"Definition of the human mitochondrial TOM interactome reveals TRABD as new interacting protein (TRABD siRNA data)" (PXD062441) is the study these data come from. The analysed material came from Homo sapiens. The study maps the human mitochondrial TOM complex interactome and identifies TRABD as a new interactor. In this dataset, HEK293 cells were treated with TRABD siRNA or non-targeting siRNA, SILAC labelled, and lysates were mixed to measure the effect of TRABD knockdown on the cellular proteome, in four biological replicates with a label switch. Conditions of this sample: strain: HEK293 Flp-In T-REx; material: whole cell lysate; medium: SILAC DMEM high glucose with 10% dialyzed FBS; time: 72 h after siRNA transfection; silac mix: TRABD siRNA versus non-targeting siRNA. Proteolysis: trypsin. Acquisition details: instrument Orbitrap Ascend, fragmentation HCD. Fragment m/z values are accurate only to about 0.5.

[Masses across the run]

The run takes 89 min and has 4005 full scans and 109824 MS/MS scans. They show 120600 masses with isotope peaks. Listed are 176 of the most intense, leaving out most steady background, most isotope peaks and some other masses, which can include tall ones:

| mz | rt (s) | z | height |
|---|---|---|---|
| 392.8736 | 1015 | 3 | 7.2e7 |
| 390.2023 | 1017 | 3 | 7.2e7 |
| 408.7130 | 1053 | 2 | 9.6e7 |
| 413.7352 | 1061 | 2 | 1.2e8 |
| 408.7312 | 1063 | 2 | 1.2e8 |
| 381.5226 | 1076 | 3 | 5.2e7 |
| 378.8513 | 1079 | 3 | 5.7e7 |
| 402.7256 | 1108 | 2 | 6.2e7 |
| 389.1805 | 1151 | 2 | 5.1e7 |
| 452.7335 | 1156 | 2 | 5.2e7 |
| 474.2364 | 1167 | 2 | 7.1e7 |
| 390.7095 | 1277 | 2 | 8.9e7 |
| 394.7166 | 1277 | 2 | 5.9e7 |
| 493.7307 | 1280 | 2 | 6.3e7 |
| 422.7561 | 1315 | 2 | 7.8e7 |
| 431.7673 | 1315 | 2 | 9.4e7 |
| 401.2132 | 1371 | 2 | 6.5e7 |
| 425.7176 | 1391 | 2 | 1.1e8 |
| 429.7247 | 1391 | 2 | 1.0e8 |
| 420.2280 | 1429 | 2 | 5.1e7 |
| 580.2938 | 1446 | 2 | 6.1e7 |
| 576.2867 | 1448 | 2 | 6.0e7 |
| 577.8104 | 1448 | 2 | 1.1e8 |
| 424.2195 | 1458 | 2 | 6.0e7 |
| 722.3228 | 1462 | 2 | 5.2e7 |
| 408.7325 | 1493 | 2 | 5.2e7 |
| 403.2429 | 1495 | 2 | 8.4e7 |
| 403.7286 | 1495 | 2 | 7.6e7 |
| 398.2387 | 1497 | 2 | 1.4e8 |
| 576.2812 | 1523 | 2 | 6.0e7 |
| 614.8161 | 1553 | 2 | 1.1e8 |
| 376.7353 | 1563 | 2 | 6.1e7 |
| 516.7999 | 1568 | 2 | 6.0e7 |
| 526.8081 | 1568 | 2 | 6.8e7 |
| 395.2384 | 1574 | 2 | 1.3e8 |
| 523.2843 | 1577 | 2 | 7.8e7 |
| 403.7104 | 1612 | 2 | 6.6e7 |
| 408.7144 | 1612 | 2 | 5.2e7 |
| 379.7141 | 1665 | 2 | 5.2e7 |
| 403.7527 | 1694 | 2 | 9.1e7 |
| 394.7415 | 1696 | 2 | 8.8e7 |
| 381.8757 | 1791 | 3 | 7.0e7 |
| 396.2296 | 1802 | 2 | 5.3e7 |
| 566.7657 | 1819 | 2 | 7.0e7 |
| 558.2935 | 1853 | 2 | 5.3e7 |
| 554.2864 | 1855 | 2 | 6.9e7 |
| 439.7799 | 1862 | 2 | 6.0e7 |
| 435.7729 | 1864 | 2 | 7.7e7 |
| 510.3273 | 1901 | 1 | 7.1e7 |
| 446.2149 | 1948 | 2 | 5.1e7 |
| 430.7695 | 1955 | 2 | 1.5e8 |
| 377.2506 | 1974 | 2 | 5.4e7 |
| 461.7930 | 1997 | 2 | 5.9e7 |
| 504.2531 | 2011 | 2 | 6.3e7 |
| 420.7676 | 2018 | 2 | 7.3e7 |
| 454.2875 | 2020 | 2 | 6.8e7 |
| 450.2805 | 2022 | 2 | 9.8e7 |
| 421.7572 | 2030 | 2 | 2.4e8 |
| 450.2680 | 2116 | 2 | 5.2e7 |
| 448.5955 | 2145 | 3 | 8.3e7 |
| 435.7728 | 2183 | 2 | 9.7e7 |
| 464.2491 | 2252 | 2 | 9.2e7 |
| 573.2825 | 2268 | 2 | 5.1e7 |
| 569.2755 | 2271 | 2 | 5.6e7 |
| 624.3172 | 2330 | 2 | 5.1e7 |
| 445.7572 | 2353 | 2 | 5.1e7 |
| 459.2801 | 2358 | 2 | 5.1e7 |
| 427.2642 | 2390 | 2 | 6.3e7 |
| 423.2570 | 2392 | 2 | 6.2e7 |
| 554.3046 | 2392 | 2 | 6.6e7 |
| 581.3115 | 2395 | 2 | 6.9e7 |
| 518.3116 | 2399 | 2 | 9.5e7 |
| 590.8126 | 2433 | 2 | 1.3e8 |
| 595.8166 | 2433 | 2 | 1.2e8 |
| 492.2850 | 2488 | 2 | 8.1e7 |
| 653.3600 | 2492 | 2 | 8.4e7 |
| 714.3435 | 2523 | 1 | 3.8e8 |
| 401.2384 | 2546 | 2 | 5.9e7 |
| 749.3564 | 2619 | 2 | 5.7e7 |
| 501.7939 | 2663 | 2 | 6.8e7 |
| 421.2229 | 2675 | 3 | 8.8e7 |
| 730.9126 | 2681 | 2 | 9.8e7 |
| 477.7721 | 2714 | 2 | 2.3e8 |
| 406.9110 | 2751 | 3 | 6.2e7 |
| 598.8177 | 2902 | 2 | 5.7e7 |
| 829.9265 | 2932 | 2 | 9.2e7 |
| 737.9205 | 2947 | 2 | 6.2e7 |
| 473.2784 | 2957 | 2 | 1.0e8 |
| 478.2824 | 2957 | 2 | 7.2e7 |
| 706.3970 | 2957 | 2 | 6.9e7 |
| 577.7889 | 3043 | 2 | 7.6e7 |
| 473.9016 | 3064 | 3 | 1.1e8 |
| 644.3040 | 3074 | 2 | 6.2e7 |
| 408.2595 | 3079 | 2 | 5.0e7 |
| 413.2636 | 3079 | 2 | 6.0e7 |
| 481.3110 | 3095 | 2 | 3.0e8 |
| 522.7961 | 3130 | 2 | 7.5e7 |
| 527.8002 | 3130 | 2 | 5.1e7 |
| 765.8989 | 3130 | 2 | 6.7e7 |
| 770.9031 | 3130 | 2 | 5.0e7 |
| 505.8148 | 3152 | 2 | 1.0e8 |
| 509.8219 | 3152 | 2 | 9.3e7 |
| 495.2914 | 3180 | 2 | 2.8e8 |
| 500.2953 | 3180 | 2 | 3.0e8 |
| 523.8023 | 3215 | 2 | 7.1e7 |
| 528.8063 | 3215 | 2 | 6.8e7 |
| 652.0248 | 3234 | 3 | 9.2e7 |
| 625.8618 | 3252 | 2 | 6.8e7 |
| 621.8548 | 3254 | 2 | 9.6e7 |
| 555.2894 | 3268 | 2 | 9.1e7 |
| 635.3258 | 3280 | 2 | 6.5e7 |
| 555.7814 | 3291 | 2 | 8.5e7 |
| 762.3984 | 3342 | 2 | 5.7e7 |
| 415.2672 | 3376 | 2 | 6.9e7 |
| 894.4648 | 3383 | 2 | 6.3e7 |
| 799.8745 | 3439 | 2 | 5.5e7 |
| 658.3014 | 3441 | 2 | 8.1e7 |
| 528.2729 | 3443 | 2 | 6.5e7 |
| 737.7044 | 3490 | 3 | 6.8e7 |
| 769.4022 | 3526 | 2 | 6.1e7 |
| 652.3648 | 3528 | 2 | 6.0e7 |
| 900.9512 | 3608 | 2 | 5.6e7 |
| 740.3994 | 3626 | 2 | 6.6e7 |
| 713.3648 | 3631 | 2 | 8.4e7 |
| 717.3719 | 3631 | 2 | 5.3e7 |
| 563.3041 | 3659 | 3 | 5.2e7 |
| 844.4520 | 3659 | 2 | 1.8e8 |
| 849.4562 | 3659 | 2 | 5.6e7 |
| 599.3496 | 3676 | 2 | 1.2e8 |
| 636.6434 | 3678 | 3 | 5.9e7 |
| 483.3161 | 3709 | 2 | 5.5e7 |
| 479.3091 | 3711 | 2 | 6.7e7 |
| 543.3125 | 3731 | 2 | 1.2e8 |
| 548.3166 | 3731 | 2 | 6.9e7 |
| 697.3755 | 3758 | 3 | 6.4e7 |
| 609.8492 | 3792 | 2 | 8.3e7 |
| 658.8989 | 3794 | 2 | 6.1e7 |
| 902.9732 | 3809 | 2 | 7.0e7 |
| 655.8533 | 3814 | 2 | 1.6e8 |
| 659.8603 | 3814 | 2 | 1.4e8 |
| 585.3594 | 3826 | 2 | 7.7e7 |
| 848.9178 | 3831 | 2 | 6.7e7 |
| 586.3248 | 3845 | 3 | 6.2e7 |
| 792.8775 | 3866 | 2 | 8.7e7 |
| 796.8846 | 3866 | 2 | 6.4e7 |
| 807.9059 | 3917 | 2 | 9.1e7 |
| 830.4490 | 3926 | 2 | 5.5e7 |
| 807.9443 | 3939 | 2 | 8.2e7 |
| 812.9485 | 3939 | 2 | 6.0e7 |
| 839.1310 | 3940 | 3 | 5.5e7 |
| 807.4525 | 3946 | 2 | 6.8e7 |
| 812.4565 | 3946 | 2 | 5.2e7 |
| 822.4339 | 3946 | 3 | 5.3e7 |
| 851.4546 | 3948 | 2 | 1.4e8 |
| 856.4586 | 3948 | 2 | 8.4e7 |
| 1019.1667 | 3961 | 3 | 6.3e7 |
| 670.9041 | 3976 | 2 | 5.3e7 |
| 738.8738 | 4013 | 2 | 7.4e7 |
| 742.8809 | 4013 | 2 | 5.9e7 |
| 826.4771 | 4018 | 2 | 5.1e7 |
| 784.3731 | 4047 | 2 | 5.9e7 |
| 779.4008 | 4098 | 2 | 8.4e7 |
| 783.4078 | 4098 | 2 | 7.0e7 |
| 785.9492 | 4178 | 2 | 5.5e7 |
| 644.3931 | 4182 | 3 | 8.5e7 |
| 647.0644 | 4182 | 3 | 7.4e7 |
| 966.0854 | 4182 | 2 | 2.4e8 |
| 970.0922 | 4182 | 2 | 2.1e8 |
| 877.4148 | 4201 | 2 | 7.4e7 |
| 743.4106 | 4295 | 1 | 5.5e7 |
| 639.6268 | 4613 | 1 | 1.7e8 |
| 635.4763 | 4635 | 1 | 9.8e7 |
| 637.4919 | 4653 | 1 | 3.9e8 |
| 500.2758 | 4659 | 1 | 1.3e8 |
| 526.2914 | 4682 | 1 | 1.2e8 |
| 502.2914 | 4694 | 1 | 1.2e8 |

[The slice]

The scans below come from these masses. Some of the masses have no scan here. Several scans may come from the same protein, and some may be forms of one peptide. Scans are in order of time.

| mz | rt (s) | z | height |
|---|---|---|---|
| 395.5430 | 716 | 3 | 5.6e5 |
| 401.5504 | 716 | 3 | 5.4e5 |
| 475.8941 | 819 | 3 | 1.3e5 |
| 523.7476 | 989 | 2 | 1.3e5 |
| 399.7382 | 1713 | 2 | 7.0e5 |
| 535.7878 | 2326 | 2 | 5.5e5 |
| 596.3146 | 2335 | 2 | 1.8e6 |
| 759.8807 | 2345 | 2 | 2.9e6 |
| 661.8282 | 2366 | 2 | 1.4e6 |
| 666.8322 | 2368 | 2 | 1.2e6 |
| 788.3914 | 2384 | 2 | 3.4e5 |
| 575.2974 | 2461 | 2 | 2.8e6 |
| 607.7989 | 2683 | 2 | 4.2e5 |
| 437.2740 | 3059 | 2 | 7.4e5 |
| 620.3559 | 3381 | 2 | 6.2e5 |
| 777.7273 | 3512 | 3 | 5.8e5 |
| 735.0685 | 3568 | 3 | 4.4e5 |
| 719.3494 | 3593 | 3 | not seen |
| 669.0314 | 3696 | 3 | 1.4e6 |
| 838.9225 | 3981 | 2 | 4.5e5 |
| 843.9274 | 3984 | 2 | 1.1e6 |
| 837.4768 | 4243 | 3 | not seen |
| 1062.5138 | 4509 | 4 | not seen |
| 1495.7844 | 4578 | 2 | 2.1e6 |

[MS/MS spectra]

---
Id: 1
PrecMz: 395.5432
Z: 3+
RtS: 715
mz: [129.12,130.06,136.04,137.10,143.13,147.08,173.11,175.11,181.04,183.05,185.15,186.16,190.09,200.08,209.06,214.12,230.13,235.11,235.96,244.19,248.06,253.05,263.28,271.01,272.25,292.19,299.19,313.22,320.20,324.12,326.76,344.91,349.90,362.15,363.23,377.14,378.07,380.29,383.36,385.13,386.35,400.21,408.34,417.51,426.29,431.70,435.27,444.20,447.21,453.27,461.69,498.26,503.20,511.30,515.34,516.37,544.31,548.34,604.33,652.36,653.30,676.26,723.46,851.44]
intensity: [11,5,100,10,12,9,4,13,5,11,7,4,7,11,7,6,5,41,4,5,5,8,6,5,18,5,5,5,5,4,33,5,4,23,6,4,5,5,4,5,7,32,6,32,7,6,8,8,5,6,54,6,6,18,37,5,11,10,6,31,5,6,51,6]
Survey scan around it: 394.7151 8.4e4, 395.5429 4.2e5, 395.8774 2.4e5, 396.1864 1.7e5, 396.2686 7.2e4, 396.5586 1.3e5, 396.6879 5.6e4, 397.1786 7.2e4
Possible peptides:
1. YVAQAHDKPR [99%]
From: Heat shock protein 75 kDa, mitochondrial (TRAP1, Q12931)
Marked peaks:
imm. Y	136.04
y8^2+	461.69
y6	723.46
a2	235.11
y4	515.34
y5^2+	326.76
y3	400.21
y5	652.36
y6^2+	362.15
y9^2+	511.30
y2	272.25
y1	175.11
b4-H2O	444.20
y7^2+	426.29
b2	263.28
y7	851.44
y4-NH3	498.26
y4 M+1	516.37

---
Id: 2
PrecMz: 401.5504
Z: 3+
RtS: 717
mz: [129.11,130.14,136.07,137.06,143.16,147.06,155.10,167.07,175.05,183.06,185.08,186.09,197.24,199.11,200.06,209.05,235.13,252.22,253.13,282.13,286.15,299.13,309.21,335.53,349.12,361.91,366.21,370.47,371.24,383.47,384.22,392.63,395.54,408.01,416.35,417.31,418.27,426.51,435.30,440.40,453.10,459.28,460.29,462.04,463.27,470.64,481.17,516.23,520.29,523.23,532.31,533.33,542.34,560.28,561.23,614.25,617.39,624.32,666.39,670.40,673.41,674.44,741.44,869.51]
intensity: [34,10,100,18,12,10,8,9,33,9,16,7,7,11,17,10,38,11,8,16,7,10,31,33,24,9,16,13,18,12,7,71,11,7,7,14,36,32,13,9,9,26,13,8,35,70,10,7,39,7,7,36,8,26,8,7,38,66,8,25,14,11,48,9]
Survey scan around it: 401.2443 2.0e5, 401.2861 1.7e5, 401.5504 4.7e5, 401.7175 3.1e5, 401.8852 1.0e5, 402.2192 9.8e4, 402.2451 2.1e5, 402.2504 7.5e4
Compared with scan 1, this peptide measures about 18.02 Da heavier. Shifted by that mass, divided by the ion's charge: scan 1's y3 to 418.27, y6 to 741.44, y6^2+ to 371.24, y7 to 869.51, y7^2+ to 435.30.
Possible peptides:
1. YVAQAHDK(+8.01)PR(+10.01) [99%]
From: Heat shock protein 75 kDa, mitochondrial (TRAP1, Q12931)
Marked peaks:
imm. Y	136.07
y8^2+	470.64
y6	741.44
y9^2+	520.29
a2	235.13
y3	418.27
y4 or b5	533.33
y5^2+ or b6^2+	335.53
y5 or b6	670.40
y6^2+	371.24
y2	282.13
y1	185.08
y7^2+	435.30
parent-H2O^3+	395.54
y7	869.51
b7-H2O^2+	384.22

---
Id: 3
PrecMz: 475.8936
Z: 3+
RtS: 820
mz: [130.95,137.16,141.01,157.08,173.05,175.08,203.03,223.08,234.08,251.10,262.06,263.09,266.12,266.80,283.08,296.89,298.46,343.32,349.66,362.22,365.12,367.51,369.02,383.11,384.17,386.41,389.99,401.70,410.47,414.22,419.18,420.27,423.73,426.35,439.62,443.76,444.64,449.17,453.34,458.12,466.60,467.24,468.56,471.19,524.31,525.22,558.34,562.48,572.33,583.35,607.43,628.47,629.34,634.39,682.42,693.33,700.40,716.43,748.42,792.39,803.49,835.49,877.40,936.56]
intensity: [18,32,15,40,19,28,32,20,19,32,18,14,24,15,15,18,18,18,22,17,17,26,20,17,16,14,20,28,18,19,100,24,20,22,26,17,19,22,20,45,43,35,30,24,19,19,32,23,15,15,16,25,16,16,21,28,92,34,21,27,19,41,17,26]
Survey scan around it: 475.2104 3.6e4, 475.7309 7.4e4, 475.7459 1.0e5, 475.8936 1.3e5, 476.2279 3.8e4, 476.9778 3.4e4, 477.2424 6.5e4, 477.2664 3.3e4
Possible peptides:
1. SDGTETSTNLHQK(+8.01) [99%]
From: Prolyl endopeptidase (PREP, P48147)
Marked peaks:
y7	835.49
b2	203.03
y1-H2O	137.16
a2	175.08
y8	936.56
y6	748.42
b11^2+	572.33
y2	283.08

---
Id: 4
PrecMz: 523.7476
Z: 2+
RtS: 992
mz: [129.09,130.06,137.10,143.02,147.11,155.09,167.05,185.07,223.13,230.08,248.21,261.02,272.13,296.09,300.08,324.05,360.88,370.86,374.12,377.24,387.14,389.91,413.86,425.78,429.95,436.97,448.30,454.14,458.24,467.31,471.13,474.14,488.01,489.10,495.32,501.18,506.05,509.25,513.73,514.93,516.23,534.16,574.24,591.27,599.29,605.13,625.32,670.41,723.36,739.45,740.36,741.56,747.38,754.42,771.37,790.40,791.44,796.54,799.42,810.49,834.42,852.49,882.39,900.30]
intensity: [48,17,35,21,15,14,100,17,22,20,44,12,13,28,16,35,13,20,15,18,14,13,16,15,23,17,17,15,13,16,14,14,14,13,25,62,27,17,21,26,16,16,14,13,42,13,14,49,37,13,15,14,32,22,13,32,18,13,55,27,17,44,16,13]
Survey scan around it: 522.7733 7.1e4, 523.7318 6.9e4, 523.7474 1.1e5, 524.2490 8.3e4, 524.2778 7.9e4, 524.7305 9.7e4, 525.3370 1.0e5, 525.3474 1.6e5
Possible peptides:
1. H(+57.02)EFQAETK [50%]
2. (+57.02)-HEFQAETK [40%]
These differ only in where the modification sits.
From: Heat shock protein 75 kDa, mitochondrial (TRAP1, Q12931)
Marked peaks (first sequence):
a1	167.05
b6	799.42
b5	670.41
y1-H2O	129.09
y7	852.49
y2	248.21
b4	599.29
y6	723.36
b2	324.05
a2	296.09
parent-H2O^2+	514.93
y3	377.24
y4	448.30
y7-H2O	834.42
b7-H2O	882.39
y1	147.11
b3	471.13

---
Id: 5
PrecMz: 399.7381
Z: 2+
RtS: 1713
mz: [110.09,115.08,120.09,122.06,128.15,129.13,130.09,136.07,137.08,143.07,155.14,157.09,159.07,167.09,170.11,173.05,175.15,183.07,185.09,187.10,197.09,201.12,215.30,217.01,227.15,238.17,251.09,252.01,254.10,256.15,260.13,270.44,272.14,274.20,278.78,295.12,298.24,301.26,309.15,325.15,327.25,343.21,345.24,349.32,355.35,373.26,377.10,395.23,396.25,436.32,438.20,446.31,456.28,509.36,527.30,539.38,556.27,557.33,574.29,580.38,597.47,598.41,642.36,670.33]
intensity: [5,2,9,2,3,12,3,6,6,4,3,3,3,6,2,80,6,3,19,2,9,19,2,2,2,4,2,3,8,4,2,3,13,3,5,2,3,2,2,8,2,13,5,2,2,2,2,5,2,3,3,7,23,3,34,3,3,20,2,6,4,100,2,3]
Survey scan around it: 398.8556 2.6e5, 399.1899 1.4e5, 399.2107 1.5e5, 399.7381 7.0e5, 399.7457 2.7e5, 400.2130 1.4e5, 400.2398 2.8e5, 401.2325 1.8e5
Possible peptides:
1. SLAALASR(+10.01) [99%]
From: Large ribosomal subunit protein bL20m (MRPL20, Q9BYC9)
Marked peaks:
y6	598.41
a2	173.05
y5	527.30
y4 or b5	456.28
b2	201.12
y1	185.09
y3 or b4	343.21
y2 or b3	272.14
b4-H2O or y3-H2O	325.15
y1-H2O	167.09
y6-H2O	580.38
b2-H2O	183.07

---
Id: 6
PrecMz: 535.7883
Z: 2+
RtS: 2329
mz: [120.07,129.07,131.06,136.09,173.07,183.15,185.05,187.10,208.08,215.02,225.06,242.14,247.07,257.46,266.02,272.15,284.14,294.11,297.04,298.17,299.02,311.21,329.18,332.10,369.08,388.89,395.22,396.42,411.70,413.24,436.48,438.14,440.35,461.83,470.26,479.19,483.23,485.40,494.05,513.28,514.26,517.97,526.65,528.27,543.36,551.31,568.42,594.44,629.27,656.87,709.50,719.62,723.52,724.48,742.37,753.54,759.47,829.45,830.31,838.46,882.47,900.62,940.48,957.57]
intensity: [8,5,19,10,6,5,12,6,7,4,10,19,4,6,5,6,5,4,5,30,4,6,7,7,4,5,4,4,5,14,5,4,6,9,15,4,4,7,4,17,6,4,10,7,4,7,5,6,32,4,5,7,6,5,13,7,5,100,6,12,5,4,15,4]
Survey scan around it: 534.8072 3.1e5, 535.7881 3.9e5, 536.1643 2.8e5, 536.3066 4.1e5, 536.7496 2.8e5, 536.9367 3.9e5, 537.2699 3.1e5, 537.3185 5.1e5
Possible peptides:
1. LQSLTDDLR(+10.01) [99%]
From: Leucine-rich repeat-containing protein 40 (LRRC40, Q9H9A6)
Marked peaks:
y7	829.45
y5	629.27
y2	298.17
b2	242.14
y8-H2O^2+	470.26
y8-NH3	940.48
y3	413.24
y6	742.37
y1	185.05
b2-NH3	225.06
parent-H2O^2+	526.65
y4	528.27
b3	329.18
b3-H2O	311.21
y7 M+1	830.31
y8^2+	479.19
b5	543.36
y8	957.57
y3-H2O	395.22

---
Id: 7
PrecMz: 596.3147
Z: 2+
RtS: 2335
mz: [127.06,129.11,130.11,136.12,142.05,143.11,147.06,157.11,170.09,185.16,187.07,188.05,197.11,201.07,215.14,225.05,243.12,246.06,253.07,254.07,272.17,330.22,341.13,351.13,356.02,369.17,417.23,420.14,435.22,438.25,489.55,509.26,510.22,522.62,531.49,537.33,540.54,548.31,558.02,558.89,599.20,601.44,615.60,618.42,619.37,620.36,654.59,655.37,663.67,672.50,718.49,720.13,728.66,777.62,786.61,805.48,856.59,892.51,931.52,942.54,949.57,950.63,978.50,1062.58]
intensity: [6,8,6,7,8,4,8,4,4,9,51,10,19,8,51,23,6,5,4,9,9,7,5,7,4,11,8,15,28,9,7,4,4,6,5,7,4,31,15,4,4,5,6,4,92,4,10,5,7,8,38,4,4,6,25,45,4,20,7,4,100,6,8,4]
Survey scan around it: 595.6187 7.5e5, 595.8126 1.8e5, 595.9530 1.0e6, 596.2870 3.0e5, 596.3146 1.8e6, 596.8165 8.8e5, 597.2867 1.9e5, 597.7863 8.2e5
Possible peptides:
1. ELGSSVALYSR(+10.01) [99%]
From: Heat shock protein 75 kDa, mitochondrial (TRAP1, Q12931)
Marked peaks:
y9	949.57
y5	619.37
a2	215.14
y7	805.48
y6	718.49
y4	548.31
y3	435.22
b2-H2O	225.05
y8	892.51
b4-H2O	369.17
y2 or a3	272.17
y1	185.16
y3-H2O	417.23
y9-H2O	931.52
imm. Y	136.12
b2	243.12
y9 M+1	950.63
y5-H2O	601.44
y10	1062.58
y5 M+1	620.36

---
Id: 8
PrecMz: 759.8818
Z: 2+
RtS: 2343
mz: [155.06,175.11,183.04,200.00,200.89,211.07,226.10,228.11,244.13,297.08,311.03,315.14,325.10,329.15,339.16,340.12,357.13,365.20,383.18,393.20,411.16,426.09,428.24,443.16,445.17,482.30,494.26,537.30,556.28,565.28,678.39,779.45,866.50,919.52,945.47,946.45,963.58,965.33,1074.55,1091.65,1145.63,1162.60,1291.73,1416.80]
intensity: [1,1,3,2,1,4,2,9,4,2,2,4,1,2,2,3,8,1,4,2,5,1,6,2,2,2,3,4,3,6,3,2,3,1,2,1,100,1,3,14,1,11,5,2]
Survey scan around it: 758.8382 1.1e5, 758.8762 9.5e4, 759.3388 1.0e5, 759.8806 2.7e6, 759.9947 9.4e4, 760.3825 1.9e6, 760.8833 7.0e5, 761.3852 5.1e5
Possible peptides:
1. LNEAQPSTIATSMR [99%]
From: Eukaryotic translation initiation factor 6 (EIF6, P56537)
Marked peaks:
y9	963.58
y10	1091.65
y11	1162.60
b2	228.11
b3	357.13
y5	565.28
b4	428.24
y12	1291.73
b4-NH3	411.16
y10-H2O^2+	537.30
b2-NH3	211.07
b5	556.28
y8	866.50
y4	494.26
y10-NH3	1074.55
b3-NH3	340.12
y6	678.39
y9-H2O	945.47
y7	779.45
y3	393.20
b3-H2O	339.16
y11-NH3	1145.63
y1	175.11

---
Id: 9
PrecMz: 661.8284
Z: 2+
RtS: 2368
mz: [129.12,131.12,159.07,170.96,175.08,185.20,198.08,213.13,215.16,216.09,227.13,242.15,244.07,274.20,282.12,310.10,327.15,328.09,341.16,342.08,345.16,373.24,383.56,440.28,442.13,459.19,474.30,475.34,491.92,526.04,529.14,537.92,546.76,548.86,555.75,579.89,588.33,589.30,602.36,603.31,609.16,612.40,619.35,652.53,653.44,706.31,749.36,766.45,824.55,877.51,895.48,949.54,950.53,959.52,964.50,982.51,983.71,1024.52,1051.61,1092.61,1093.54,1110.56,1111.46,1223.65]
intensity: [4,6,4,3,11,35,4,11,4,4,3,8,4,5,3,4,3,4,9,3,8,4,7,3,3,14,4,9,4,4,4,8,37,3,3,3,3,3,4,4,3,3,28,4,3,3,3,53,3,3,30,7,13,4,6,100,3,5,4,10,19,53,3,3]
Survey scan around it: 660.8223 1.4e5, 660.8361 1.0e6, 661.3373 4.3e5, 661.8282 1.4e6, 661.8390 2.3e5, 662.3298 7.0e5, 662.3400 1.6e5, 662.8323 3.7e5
Possible peptides:
1. VLQSEFC(+57.02)NAVR [99%]
From: Protein lin-7 homolog C (LIN7C, Q9NUP9)
Marked peaks:
y8	982.51
y9	1110.56
y6	766.45
y9-H2O^2+	546.76
a2	185.20
y7	895.48
y5	619.35
y9-NH3	1093.54
y4	459.19
a8	950.53
b2	213.13
y1	175.08
y9-H2O	1092.61
b3	341.16
y3	345.16
y8-H2O	964.50
y2	274.20
y5-NH3	602.36
y8^2+	491.92
y7-H2O	877.51
y10^2+	612.40
y3-H2O	327.15
y10	1223.65
y9^2+	555.75
y6-NH3	749.36
y9 M+1	1111.46

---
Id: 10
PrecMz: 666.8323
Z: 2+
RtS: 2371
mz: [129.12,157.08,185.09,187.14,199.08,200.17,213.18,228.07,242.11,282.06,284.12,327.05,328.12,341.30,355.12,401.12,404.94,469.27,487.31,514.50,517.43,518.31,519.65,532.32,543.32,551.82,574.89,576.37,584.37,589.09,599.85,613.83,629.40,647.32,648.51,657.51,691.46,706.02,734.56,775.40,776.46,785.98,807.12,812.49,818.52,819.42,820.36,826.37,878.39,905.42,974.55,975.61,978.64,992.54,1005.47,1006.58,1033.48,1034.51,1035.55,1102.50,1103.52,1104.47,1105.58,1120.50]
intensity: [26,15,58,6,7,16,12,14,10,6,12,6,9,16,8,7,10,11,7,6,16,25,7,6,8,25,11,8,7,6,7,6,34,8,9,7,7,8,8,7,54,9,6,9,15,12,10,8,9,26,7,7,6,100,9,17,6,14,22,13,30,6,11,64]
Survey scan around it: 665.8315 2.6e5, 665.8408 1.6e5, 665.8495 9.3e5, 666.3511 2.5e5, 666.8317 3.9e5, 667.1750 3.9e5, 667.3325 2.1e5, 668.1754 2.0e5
Compared with scan 9, the neutral mass is about 10.01 Da heavier. Shared peaks include that scan's b2 and b3. Shifted by that mass: scan 9's y2 to 284.12, y3 to 355.12, y4 to 469.27, y5 to 629.40, y6 to 776.46.
Possible peptides:
1. VLQSEFC(+57.02)NAVR(+10.01) [99%]
From: Protein lin-7 homolog C (LIN7C, Q9NUP9)
Marked peaks:
y8	992.54
y9	1120.50
y1 or a2	185.09
y6	776.46
y5	629.40
y9-NH3	1103.52
y7	905.42
b3	341.30
y9-H2O	1102.50
b2	213.18
y2	284.12
y4	469.27
y3	355.12
y8-H2O	974.55
b8	978.64
y9-NH3 M+1	1104.47

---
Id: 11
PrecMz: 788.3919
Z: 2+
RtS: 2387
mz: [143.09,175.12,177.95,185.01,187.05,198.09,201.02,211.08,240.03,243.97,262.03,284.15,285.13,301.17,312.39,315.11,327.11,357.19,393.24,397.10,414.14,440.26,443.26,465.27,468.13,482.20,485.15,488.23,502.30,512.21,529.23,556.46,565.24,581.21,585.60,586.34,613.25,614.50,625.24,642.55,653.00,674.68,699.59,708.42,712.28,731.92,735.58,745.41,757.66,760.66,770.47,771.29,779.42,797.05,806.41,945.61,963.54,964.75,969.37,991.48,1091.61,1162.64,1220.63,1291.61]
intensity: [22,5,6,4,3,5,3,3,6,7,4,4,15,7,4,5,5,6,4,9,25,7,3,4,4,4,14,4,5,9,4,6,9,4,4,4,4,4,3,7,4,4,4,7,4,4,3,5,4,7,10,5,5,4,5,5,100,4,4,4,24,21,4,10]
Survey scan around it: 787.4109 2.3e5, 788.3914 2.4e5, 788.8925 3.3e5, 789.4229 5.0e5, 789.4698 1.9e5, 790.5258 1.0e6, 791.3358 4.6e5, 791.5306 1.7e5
Relative to scan 8, this peptide measures about 57.02 Da heavier. The peaks in common include that scan's y1, y3, y5, y9, y10, y11 and y12. Moved by the same mass: scan 8's b2 to 285.13, b3 to 414.14, b4 to 485.15, b5 to 613.25.
Possible peptides:
1. (+57.02)-LNEAQPSTIATSMR [70%]
From: Eukaryotic translation initiation factor 6 (EIF6, P56537), if the peptide is right
Marked peaks:
y9	963.54
b3	414.14
y10	1091.61
a1	143.09
y11	1162.64
b2	285.13
b4	485.15
y12	1291.61
b3-NH3	397.10
y5	565.24
y1	175.12
b5	613.25
y9^2+	482.20
y3	393.24
b4-NH3	468.13

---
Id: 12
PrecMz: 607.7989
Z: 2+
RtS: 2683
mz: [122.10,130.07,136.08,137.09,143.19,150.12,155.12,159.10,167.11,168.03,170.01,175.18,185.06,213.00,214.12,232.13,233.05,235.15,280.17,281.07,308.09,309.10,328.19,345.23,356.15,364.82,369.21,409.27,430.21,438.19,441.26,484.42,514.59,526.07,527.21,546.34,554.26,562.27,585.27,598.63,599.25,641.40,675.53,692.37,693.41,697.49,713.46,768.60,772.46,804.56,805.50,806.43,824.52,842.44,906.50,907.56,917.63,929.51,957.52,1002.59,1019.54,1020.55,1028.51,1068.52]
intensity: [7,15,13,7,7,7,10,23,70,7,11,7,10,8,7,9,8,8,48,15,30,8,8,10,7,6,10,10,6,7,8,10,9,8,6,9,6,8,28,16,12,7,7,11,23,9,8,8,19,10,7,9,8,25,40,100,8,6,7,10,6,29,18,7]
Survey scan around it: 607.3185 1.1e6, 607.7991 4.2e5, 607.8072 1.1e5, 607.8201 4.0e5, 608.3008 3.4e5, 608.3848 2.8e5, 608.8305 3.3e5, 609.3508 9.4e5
Possible peptides:
1. WWEQTDLTK(+8.01) [99%]
From: Leucine-rich repeat-containing protein 40 (LRRC40, Q9H9A6)
Marked peaks:
y5	585.27
y7	842.44
y8	1028.51
parent-H2O^2+	598.63
y4	484.42
a2	345.23
y1	155.12
y3	369.21
y6	713.46
b2-NH3	356.15

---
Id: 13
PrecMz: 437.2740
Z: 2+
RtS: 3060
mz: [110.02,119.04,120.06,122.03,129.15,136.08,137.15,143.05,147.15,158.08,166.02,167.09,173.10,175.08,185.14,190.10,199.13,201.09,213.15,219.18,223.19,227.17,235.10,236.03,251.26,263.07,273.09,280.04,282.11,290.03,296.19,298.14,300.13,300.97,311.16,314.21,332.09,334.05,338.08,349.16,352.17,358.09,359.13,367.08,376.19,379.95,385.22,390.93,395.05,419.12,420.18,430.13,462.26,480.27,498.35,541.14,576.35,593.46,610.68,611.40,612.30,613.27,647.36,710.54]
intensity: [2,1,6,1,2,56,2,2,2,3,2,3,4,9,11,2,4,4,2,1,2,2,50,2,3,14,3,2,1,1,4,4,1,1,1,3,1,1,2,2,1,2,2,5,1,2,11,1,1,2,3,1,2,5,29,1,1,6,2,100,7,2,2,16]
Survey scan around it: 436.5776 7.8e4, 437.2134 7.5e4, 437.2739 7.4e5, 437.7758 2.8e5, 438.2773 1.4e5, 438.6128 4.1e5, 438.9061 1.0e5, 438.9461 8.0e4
Possible peptides:
1. YVLLSIR(+10.01) [99%]
From: Prolyl endopeptidase (PREP, P48147)
Marked peaks:
y5	611.40
a2	235.10
y4	498.35
y6	710.54
b2	263.07
y3	385.22
y1	185.14
y5 M+1	612.30
y5-H2O	593.46
y4-H2O	480.27
y2	298.14
y1-H2O	167.09

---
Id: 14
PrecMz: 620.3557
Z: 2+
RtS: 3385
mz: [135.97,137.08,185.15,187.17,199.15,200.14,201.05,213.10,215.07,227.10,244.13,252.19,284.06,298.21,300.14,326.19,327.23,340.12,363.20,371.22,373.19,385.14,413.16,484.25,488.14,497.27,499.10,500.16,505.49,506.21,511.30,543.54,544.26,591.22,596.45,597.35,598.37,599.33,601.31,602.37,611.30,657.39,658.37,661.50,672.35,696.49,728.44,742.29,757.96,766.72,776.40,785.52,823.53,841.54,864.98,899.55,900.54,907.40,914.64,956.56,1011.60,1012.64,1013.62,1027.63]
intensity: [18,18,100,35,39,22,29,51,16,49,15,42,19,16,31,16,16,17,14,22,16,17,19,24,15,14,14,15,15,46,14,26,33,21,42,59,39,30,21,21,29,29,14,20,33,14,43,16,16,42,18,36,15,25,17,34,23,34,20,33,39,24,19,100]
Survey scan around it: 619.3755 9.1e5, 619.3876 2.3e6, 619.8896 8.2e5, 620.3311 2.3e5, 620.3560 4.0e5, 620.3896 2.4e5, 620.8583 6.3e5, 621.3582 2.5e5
Possible peptides:
1. VLADLAIYEPK(+8.01) [99%]
From: Large ribosomal subunit protein bL20m (MRPL20, Q9BYC9)
Marked peaks:
y9	1027.63
a2	185.15
b2	213.10
y6	728.44
y2	252.19
y8	956.56
y4	544.26
parent-H2O^2+	611.30
y5	657.39
y7	841.54
a4	371.22
b3	284.06
y1-H2O	137.08
imm. Y	135.97
y7-H2O	823.53
y3-H2O	363.20
b7	696.49
y5 M+1	658.37

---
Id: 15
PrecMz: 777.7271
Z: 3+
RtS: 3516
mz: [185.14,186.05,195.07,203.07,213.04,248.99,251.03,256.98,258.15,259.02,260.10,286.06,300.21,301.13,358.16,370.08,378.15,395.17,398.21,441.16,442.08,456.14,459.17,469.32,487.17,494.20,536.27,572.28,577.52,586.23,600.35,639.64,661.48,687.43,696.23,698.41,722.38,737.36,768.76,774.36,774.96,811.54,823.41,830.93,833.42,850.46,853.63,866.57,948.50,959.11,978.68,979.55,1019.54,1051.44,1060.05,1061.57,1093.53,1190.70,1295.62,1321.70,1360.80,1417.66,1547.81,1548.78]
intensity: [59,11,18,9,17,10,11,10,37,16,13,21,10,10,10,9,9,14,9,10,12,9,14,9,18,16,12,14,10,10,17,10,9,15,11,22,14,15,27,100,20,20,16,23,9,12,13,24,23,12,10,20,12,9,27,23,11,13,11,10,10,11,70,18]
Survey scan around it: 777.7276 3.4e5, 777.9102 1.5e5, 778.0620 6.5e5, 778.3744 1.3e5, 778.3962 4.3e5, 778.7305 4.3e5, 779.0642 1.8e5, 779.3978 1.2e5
Possible peptides:
1. LVSDGQALPEMEIHLQTNAEK(+8.01) [99%]
From: Heat shock protein 75 kDa, mitochondrial (TRAP1, Q12931)
Marked peaks:
y13^2+	774.36
y13	1547.81
a2	185.14
y19^2+	1060.05
y15^2+	866.57
y8	948.50
y14^2+	830.93
y9	1061.57
y6	698.41
y7	811.54
y13 M+1	1548.78
b6	600.35
y10	1190.70
y17^2+	959.11
y11	1321.70
b3	300.21
y11^2+	661.48
y4	469.32

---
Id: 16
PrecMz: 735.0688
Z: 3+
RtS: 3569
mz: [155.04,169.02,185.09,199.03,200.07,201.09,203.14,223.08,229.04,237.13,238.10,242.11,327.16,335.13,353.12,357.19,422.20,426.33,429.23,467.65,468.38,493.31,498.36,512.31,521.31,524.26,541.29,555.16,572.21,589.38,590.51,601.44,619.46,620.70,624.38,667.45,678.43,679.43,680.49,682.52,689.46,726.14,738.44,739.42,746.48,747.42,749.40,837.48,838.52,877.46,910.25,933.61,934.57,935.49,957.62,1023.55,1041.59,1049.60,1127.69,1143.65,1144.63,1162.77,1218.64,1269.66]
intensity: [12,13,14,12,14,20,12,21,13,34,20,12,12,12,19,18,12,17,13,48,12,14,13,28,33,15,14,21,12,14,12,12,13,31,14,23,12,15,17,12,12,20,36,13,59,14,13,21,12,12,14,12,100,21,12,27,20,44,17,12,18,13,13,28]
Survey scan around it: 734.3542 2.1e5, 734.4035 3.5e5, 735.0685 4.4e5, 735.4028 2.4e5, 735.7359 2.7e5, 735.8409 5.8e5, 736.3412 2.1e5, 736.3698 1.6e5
Possible peptides:
1. LAQAHPAGPPTLDPVNDLQLK(+8.01) [99%]
From: Superkiller complex protein 2 (SKIC2, Q15477)
Marked peaks:
y8	934.57
b8	746.48
y8^2+	467.65
y9	1049.60
y6	738.44
b5 or b11^2+	521.31
b11-H2O^2+	512.31
b13	1269.66
b11-H2O	1023.55
y7	837.48
y8 M+1	935.49
b11	1041.59
y10-H2O	1144.63
b2	185.09
y5	624.38
a5	493.31
b8 M+1	747.42
y6 M+1	739.42
y10	1162.77
b9^2+	422.20
b7	689.46
y7 M+1	838.52
y1	155.04

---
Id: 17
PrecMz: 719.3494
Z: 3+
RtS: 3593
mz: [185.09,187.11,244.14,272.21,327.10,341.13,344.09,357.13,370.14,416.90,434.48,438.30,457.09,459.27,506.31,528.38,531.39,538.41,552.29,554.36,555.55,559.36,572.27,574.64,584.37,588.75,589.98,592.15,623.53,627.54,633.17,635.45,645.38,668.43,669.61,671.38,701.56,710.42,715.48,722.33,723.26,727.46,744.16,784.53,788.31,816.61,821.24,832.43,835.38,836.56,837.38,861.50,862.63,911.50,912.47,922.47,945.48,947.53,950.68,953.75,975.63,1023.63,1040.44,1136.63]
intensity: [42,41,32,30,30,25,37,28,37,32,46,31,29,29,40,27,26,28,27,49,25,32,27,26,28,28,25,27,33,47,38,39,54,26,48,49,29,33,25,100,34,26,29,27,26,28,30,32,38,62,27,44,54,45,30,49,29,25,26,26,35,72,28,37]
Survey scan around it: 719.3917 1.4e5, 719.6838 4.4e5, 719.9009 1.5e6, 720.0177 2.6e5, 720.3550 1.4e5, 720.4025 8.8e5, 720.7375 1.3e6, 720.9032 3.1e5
Possible peptides:
1. YESSALPSGQLTSLSEYASR(+10.01) [99%]
From: Heat shock protein 75 kDa, mitochondrial (TRAP1, Q12931)
Marked peaks:
y6	722.33
y9	1023.63
y8	922.47
y1	185.09
y4	506.31
y5	635.45
y11^2+	633.17
b8 or y7	835.38
y10	1136.63
y6 M+1	723.26
y2	272.21

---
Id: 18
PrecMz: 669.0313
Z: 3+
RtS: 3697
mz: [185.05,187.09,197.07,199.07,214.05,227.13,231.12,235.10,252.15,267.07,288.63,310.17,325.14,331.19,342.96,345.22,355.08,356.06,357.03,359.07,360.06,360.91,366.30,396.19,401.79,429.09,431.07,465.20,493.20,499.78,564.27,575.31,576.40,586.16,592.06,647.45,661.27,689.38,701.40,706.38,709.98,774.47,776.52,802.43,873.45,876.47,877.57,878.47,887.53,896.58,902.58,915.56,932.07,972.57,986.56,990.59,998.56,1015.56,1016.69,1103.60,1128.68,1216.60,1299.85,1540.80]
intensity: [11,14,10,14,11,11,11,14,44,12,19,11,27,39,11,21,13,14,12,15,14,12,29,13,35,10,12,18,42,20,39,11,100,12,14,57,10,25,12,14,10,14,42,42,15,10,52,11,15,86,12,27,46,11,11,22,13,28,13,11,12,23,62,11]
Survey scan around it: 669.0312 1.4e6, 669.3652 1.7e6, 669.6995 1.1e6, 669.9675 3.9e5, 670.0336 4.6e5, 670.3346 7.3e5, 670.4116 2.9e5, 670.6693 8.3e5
Possible peptides:
1. NLTEEMAGLDEIIAK(+8.01)LTK(+8.01) [80%]
From: Myosin-6 (MYH6, P13533) (or a close relative), if the peptide is right
Marked peaks:
y5	576.40
y7	802.43
y7^2+	401.79
y6	689.38
y11	1216.60
y6^2+	345.22
y5^2+	288.63
y14^2+	774.47
b13-H2O^2+	706.38
y3^2+	185.05
y13^2+	709.98

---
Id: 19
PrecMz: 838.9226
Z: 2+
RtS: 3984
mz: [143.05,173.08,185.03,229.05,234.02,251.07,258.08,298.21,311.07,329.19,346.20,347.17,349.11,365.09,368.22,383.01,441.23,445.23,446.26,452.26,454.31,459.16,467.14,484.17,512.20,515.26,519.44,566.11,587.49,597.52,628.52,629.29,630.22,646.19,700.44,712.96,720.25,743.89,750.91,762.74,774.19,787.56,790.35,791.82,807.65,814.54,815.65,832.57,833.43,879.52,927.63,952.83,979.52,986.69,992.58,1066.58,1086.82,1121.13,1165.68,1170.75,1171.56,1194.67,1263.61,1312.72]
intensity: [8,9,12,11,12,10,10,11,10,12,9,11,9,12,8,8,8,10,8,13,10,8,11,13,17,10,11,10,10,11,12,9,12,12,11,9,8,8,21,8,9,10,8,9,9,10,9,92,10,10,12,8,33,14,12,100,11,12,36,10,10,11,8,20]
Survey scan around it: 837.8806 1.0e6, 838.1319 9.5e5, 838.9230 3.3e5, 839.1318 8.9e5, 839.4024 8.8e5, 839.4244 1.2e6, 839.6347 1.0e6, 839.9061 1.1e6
Possible peptides:
1. YSNFVSFPLYLNGR [99%]
From: Heat shock protein 75 kDa, mitochondrial (TRAP1, Q12931)
Marked peaks:
y9	1066.58
y7	832.57
y10	1165.68
y8	979.52
y11	1312.72
b4	512.20
a4	484.17
b3	365.09
y3-NH3	329.19
b3-H2O	347.17
b2	251.07
y7 M+1	833.43
y3	346.20
y4-H2O	441.23
y4	459.16

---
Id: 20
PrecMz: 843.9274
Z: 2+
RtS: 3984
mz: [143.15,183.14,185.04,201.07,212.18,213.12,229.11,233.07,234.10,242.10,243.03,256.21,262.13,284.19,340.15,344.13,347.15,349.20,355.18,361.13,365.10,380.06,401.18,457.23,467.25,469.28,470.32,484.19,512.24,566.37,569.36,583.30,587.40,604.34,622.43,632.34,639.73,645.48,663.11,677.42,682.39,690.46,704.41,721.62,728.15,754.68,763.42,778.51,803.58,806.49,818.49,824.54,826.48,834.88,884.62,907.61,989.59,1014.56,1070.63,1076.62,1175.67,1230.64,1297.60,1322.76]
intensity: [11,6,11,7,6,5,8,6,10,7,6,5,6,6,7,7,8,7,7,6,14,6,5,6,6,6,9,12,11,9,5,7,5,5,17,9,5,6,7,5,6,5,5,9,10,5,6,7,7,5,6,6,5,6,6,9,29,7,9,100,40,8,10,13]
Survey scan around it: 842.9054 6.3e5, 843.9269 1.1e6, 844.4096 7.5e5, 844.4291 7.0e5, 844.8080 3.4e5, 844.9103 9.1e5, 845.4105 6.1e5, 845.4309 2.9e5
Compared with scan 19, the neutral mass is about 10.01 Da heavier. The peaks in common include that scan's b3 and b4. Shifted by that mass: scan 19's y4 to 469.28, y8 to 989.59, y9 to 1076.62, y10 to 1175.67, y11 to 1322.76.
Possible peptides:
1. YSNFVSFPLYLNGR(+10.01) [99%]
From: Heat shock protein 75 kDa, mitochondrial (TRAP1, Q12931)
Marked peaks:
y9	1076.62
y10	1175.67
y8	989.59
b3	365.10
y11	1322.76
a4	484.19
y1	185.04
b4	512.24
b2-NH3	234.10
y5	632.34
b3-H2O	347.15
a5	583.30
y2	242.10
b2-H2O	233.07
y4	469.28
y7-H2O	824.54

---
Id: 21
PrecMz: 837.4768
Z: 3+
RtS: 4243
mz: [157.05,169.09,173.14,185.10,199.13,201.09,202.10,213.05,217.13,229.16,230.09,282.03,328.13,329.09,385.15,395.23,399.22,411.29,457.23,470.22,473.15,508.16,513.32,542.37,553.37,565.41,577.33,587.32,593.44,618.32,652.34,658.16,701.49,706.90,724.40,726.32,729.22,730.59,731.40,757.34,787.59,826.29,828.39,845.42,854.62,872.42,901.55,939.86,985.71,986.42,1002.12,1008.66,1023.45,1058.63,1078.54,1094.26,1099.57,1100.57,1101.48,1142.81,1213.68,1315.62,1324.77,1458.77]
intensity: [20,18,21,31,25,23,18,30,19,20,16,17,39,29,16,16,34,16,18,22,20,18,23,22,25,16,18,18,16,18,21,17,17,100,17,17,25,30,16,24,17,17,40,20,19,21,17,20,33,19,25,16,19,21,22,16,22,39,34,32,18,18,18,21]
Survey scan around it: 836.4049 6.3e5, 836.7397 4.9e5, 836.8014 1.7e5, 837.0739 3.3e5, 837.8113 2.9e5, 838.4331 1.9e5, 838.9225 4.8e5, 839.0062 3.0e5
Possible peptides:
1. LLPALTVLDIHDNQLTSLPSAIR(+10.01) [99%]
From: Leucine-rich repeat-containing protein 40 (LRRC40, Q9H9A6)
Marked peaks:
y21^2+	1142.81
y1	185.10
y5	553.37
y18^2+	1002.12
a2	199.13
y10-NH3	1078.54
y19^2+	1058.63
y15^2+	845.42
y8	854.62
b5	508.16
y12	1324.77
y20^2+	1094.26
b4	395.23

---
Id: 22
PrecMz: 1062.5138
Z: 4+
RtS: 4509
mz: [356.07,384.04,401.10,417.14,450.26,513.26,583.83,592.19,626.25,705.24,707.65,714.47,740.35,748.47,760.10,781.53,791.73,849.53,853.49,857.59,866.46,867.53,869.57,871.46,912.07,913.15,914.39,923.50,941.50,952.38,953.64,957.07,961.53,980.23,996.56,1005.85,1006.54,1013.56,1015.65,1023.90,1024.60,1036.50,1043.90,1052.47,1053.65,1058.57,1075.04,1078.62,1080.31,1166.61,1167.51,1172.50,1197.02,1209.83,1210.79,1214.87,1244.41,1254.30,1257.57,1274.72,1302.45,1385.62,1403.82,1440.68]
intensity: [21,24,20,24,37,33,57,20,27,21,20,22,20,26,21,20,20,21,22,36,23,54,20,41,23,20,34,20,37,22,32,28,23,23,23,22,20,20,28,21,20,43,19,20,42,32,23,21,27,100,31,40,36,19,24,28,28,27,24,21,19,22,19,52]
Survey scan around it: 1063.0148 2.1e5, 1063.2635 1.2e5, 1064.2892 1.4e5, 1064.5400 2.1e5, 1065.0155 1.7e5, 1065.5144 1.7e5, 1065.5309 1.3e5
Possible peptides:
1. LTNTYC(+57.02)LVAIGGSENFYSVFEGELSDTIPVVHASIAGC(+57.02)R [90%]
From: Eukaryotic translation initiation factor 6 (EIF6, P56537)
Marked peaks:
y11	1166.61
y11^2+	583.83
b9	1036.50
y8	871.46
y22^2+	1172.50
y18^2+	941.50
y11 M+1	1167.51
y23^2+	1254.30
y14^2+	748.47
b7	866.46
y9-H2O or b17^2+	952.38
y8-H2O	853.49
y19^2+	1005.85
y10-NH3	1052.47

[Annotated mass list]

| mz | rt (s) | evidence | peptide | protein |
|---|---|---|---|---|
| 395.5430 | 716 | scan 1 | YVAQAHDKPR | TRAP1 |
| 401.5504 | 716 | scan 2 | YVAQAHDK(+8.01)PR(+10.01) | TRAP1 |
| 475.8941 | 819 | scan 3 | SDGTETSTNLHQK(+8.01) | PREP |
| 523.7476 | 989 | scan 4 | H(+57.02)EFQAETK (site uncertain) | TRAP1 |
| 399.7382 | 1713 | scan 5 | SLAALASR(+10.01) | MRPL20 |
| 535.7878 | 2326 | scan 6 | LQSLTDDLR(+10.01) | LRRC40 |
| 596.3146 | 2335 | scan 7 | ELGSSVALYSR(+10.01) | TRAP1 |
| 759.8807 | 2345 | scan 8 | LNEAQPSTIATSMR | EIF6 |
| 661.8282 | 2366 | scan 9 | VLQSEFC(+57.02)NAVR | LIN7C |
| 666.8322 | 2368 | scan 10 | VLQSEFC(+57.02)NAVR(+10.01) | LIN7C |
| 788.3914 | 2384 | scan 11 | (+57.02)-LNEAQPSTIATSMR (uncertain) | EIF6, if the peptide is right |
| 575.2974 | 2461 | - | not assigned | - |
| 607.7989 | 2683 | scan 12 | WWEQTDLTK(+8.01) | LRRC40 |
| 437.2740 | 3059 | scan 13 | YVLLSIR(+10.01) | PREP |
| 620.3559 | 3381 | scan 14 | VLADLAIYEPK(+8.01) | MRPL20 |
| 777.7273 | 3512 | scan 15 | LVSDGQALPEMEIHLQTNAEK(+8.01) | TRAP1 |
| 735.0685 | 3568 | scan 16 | LAQAHPAGPPTLDPVNDLQLK(+8.01) | SKIC2 |
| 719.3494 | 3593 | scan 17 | YESSALPSGQLTSLSEYASR(+10.01) | TRAP1 |
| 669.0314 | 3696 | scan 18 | NLTEEMAGLDEIIAK(+8.01)LTK(+8.01) (uncertain) | MYH6 (or a close relative), if the peptide is right |
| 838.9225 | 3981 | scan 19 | YSNFVSFPLYLNGR | TRAP1 |
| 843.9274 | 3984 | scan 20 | YSNFVSFPLYLNGR(+10.01) | TRAP1 |
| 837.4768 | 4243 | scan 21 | LLPALTVLDIHDNQLTSLPSAIR(+10.01) | LRRC40 |
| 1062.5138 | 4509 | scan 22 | LTNTYC(+57.02)LVAIGGSENFYSVFEGELSDTIPVVHASIAGC(+57.02)R | EIF6 |
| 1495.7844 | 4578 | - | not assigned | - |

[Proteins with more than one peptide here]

- Scans 1, 2, 4, 7, 15, 17, 19 and 20: 6 peptides of Heat shock protein 75 kDa, mitochondrial (TRAP1, Q12931). These scans cover residues 88-95, 131-151, 277-290, 317-326, 358-368 and 470-489 of its 704 residues.
- Scans 3 and 13: 2 peptides of Prolyl endopeptidase (PREP, P48147). These scans cover residues 197-209 and 246-252 of its 710 residues.
- Scans 5 and 14: 2 peptides of Large ribosomal subunit protein bL20m (MRPL20, Q9BYC9). These scans cover residues 101-111 and 115-122 of its 149 residues.
- Scans 6, 12 and 21: 3 peptides of Leucine-rich repeat-containing protein 40 (LRRC40, Q9H9A6). These scans cover residues 78-86 and 94-125 of its 602 residues.
- Scans 8 and 22: 2 peptides of Eukaryotic translation initiation factor 6 (EIF6, P56537). These scans cover residues 19-57 and 224-237 of its 245 residues. Scan 11 may belong here too.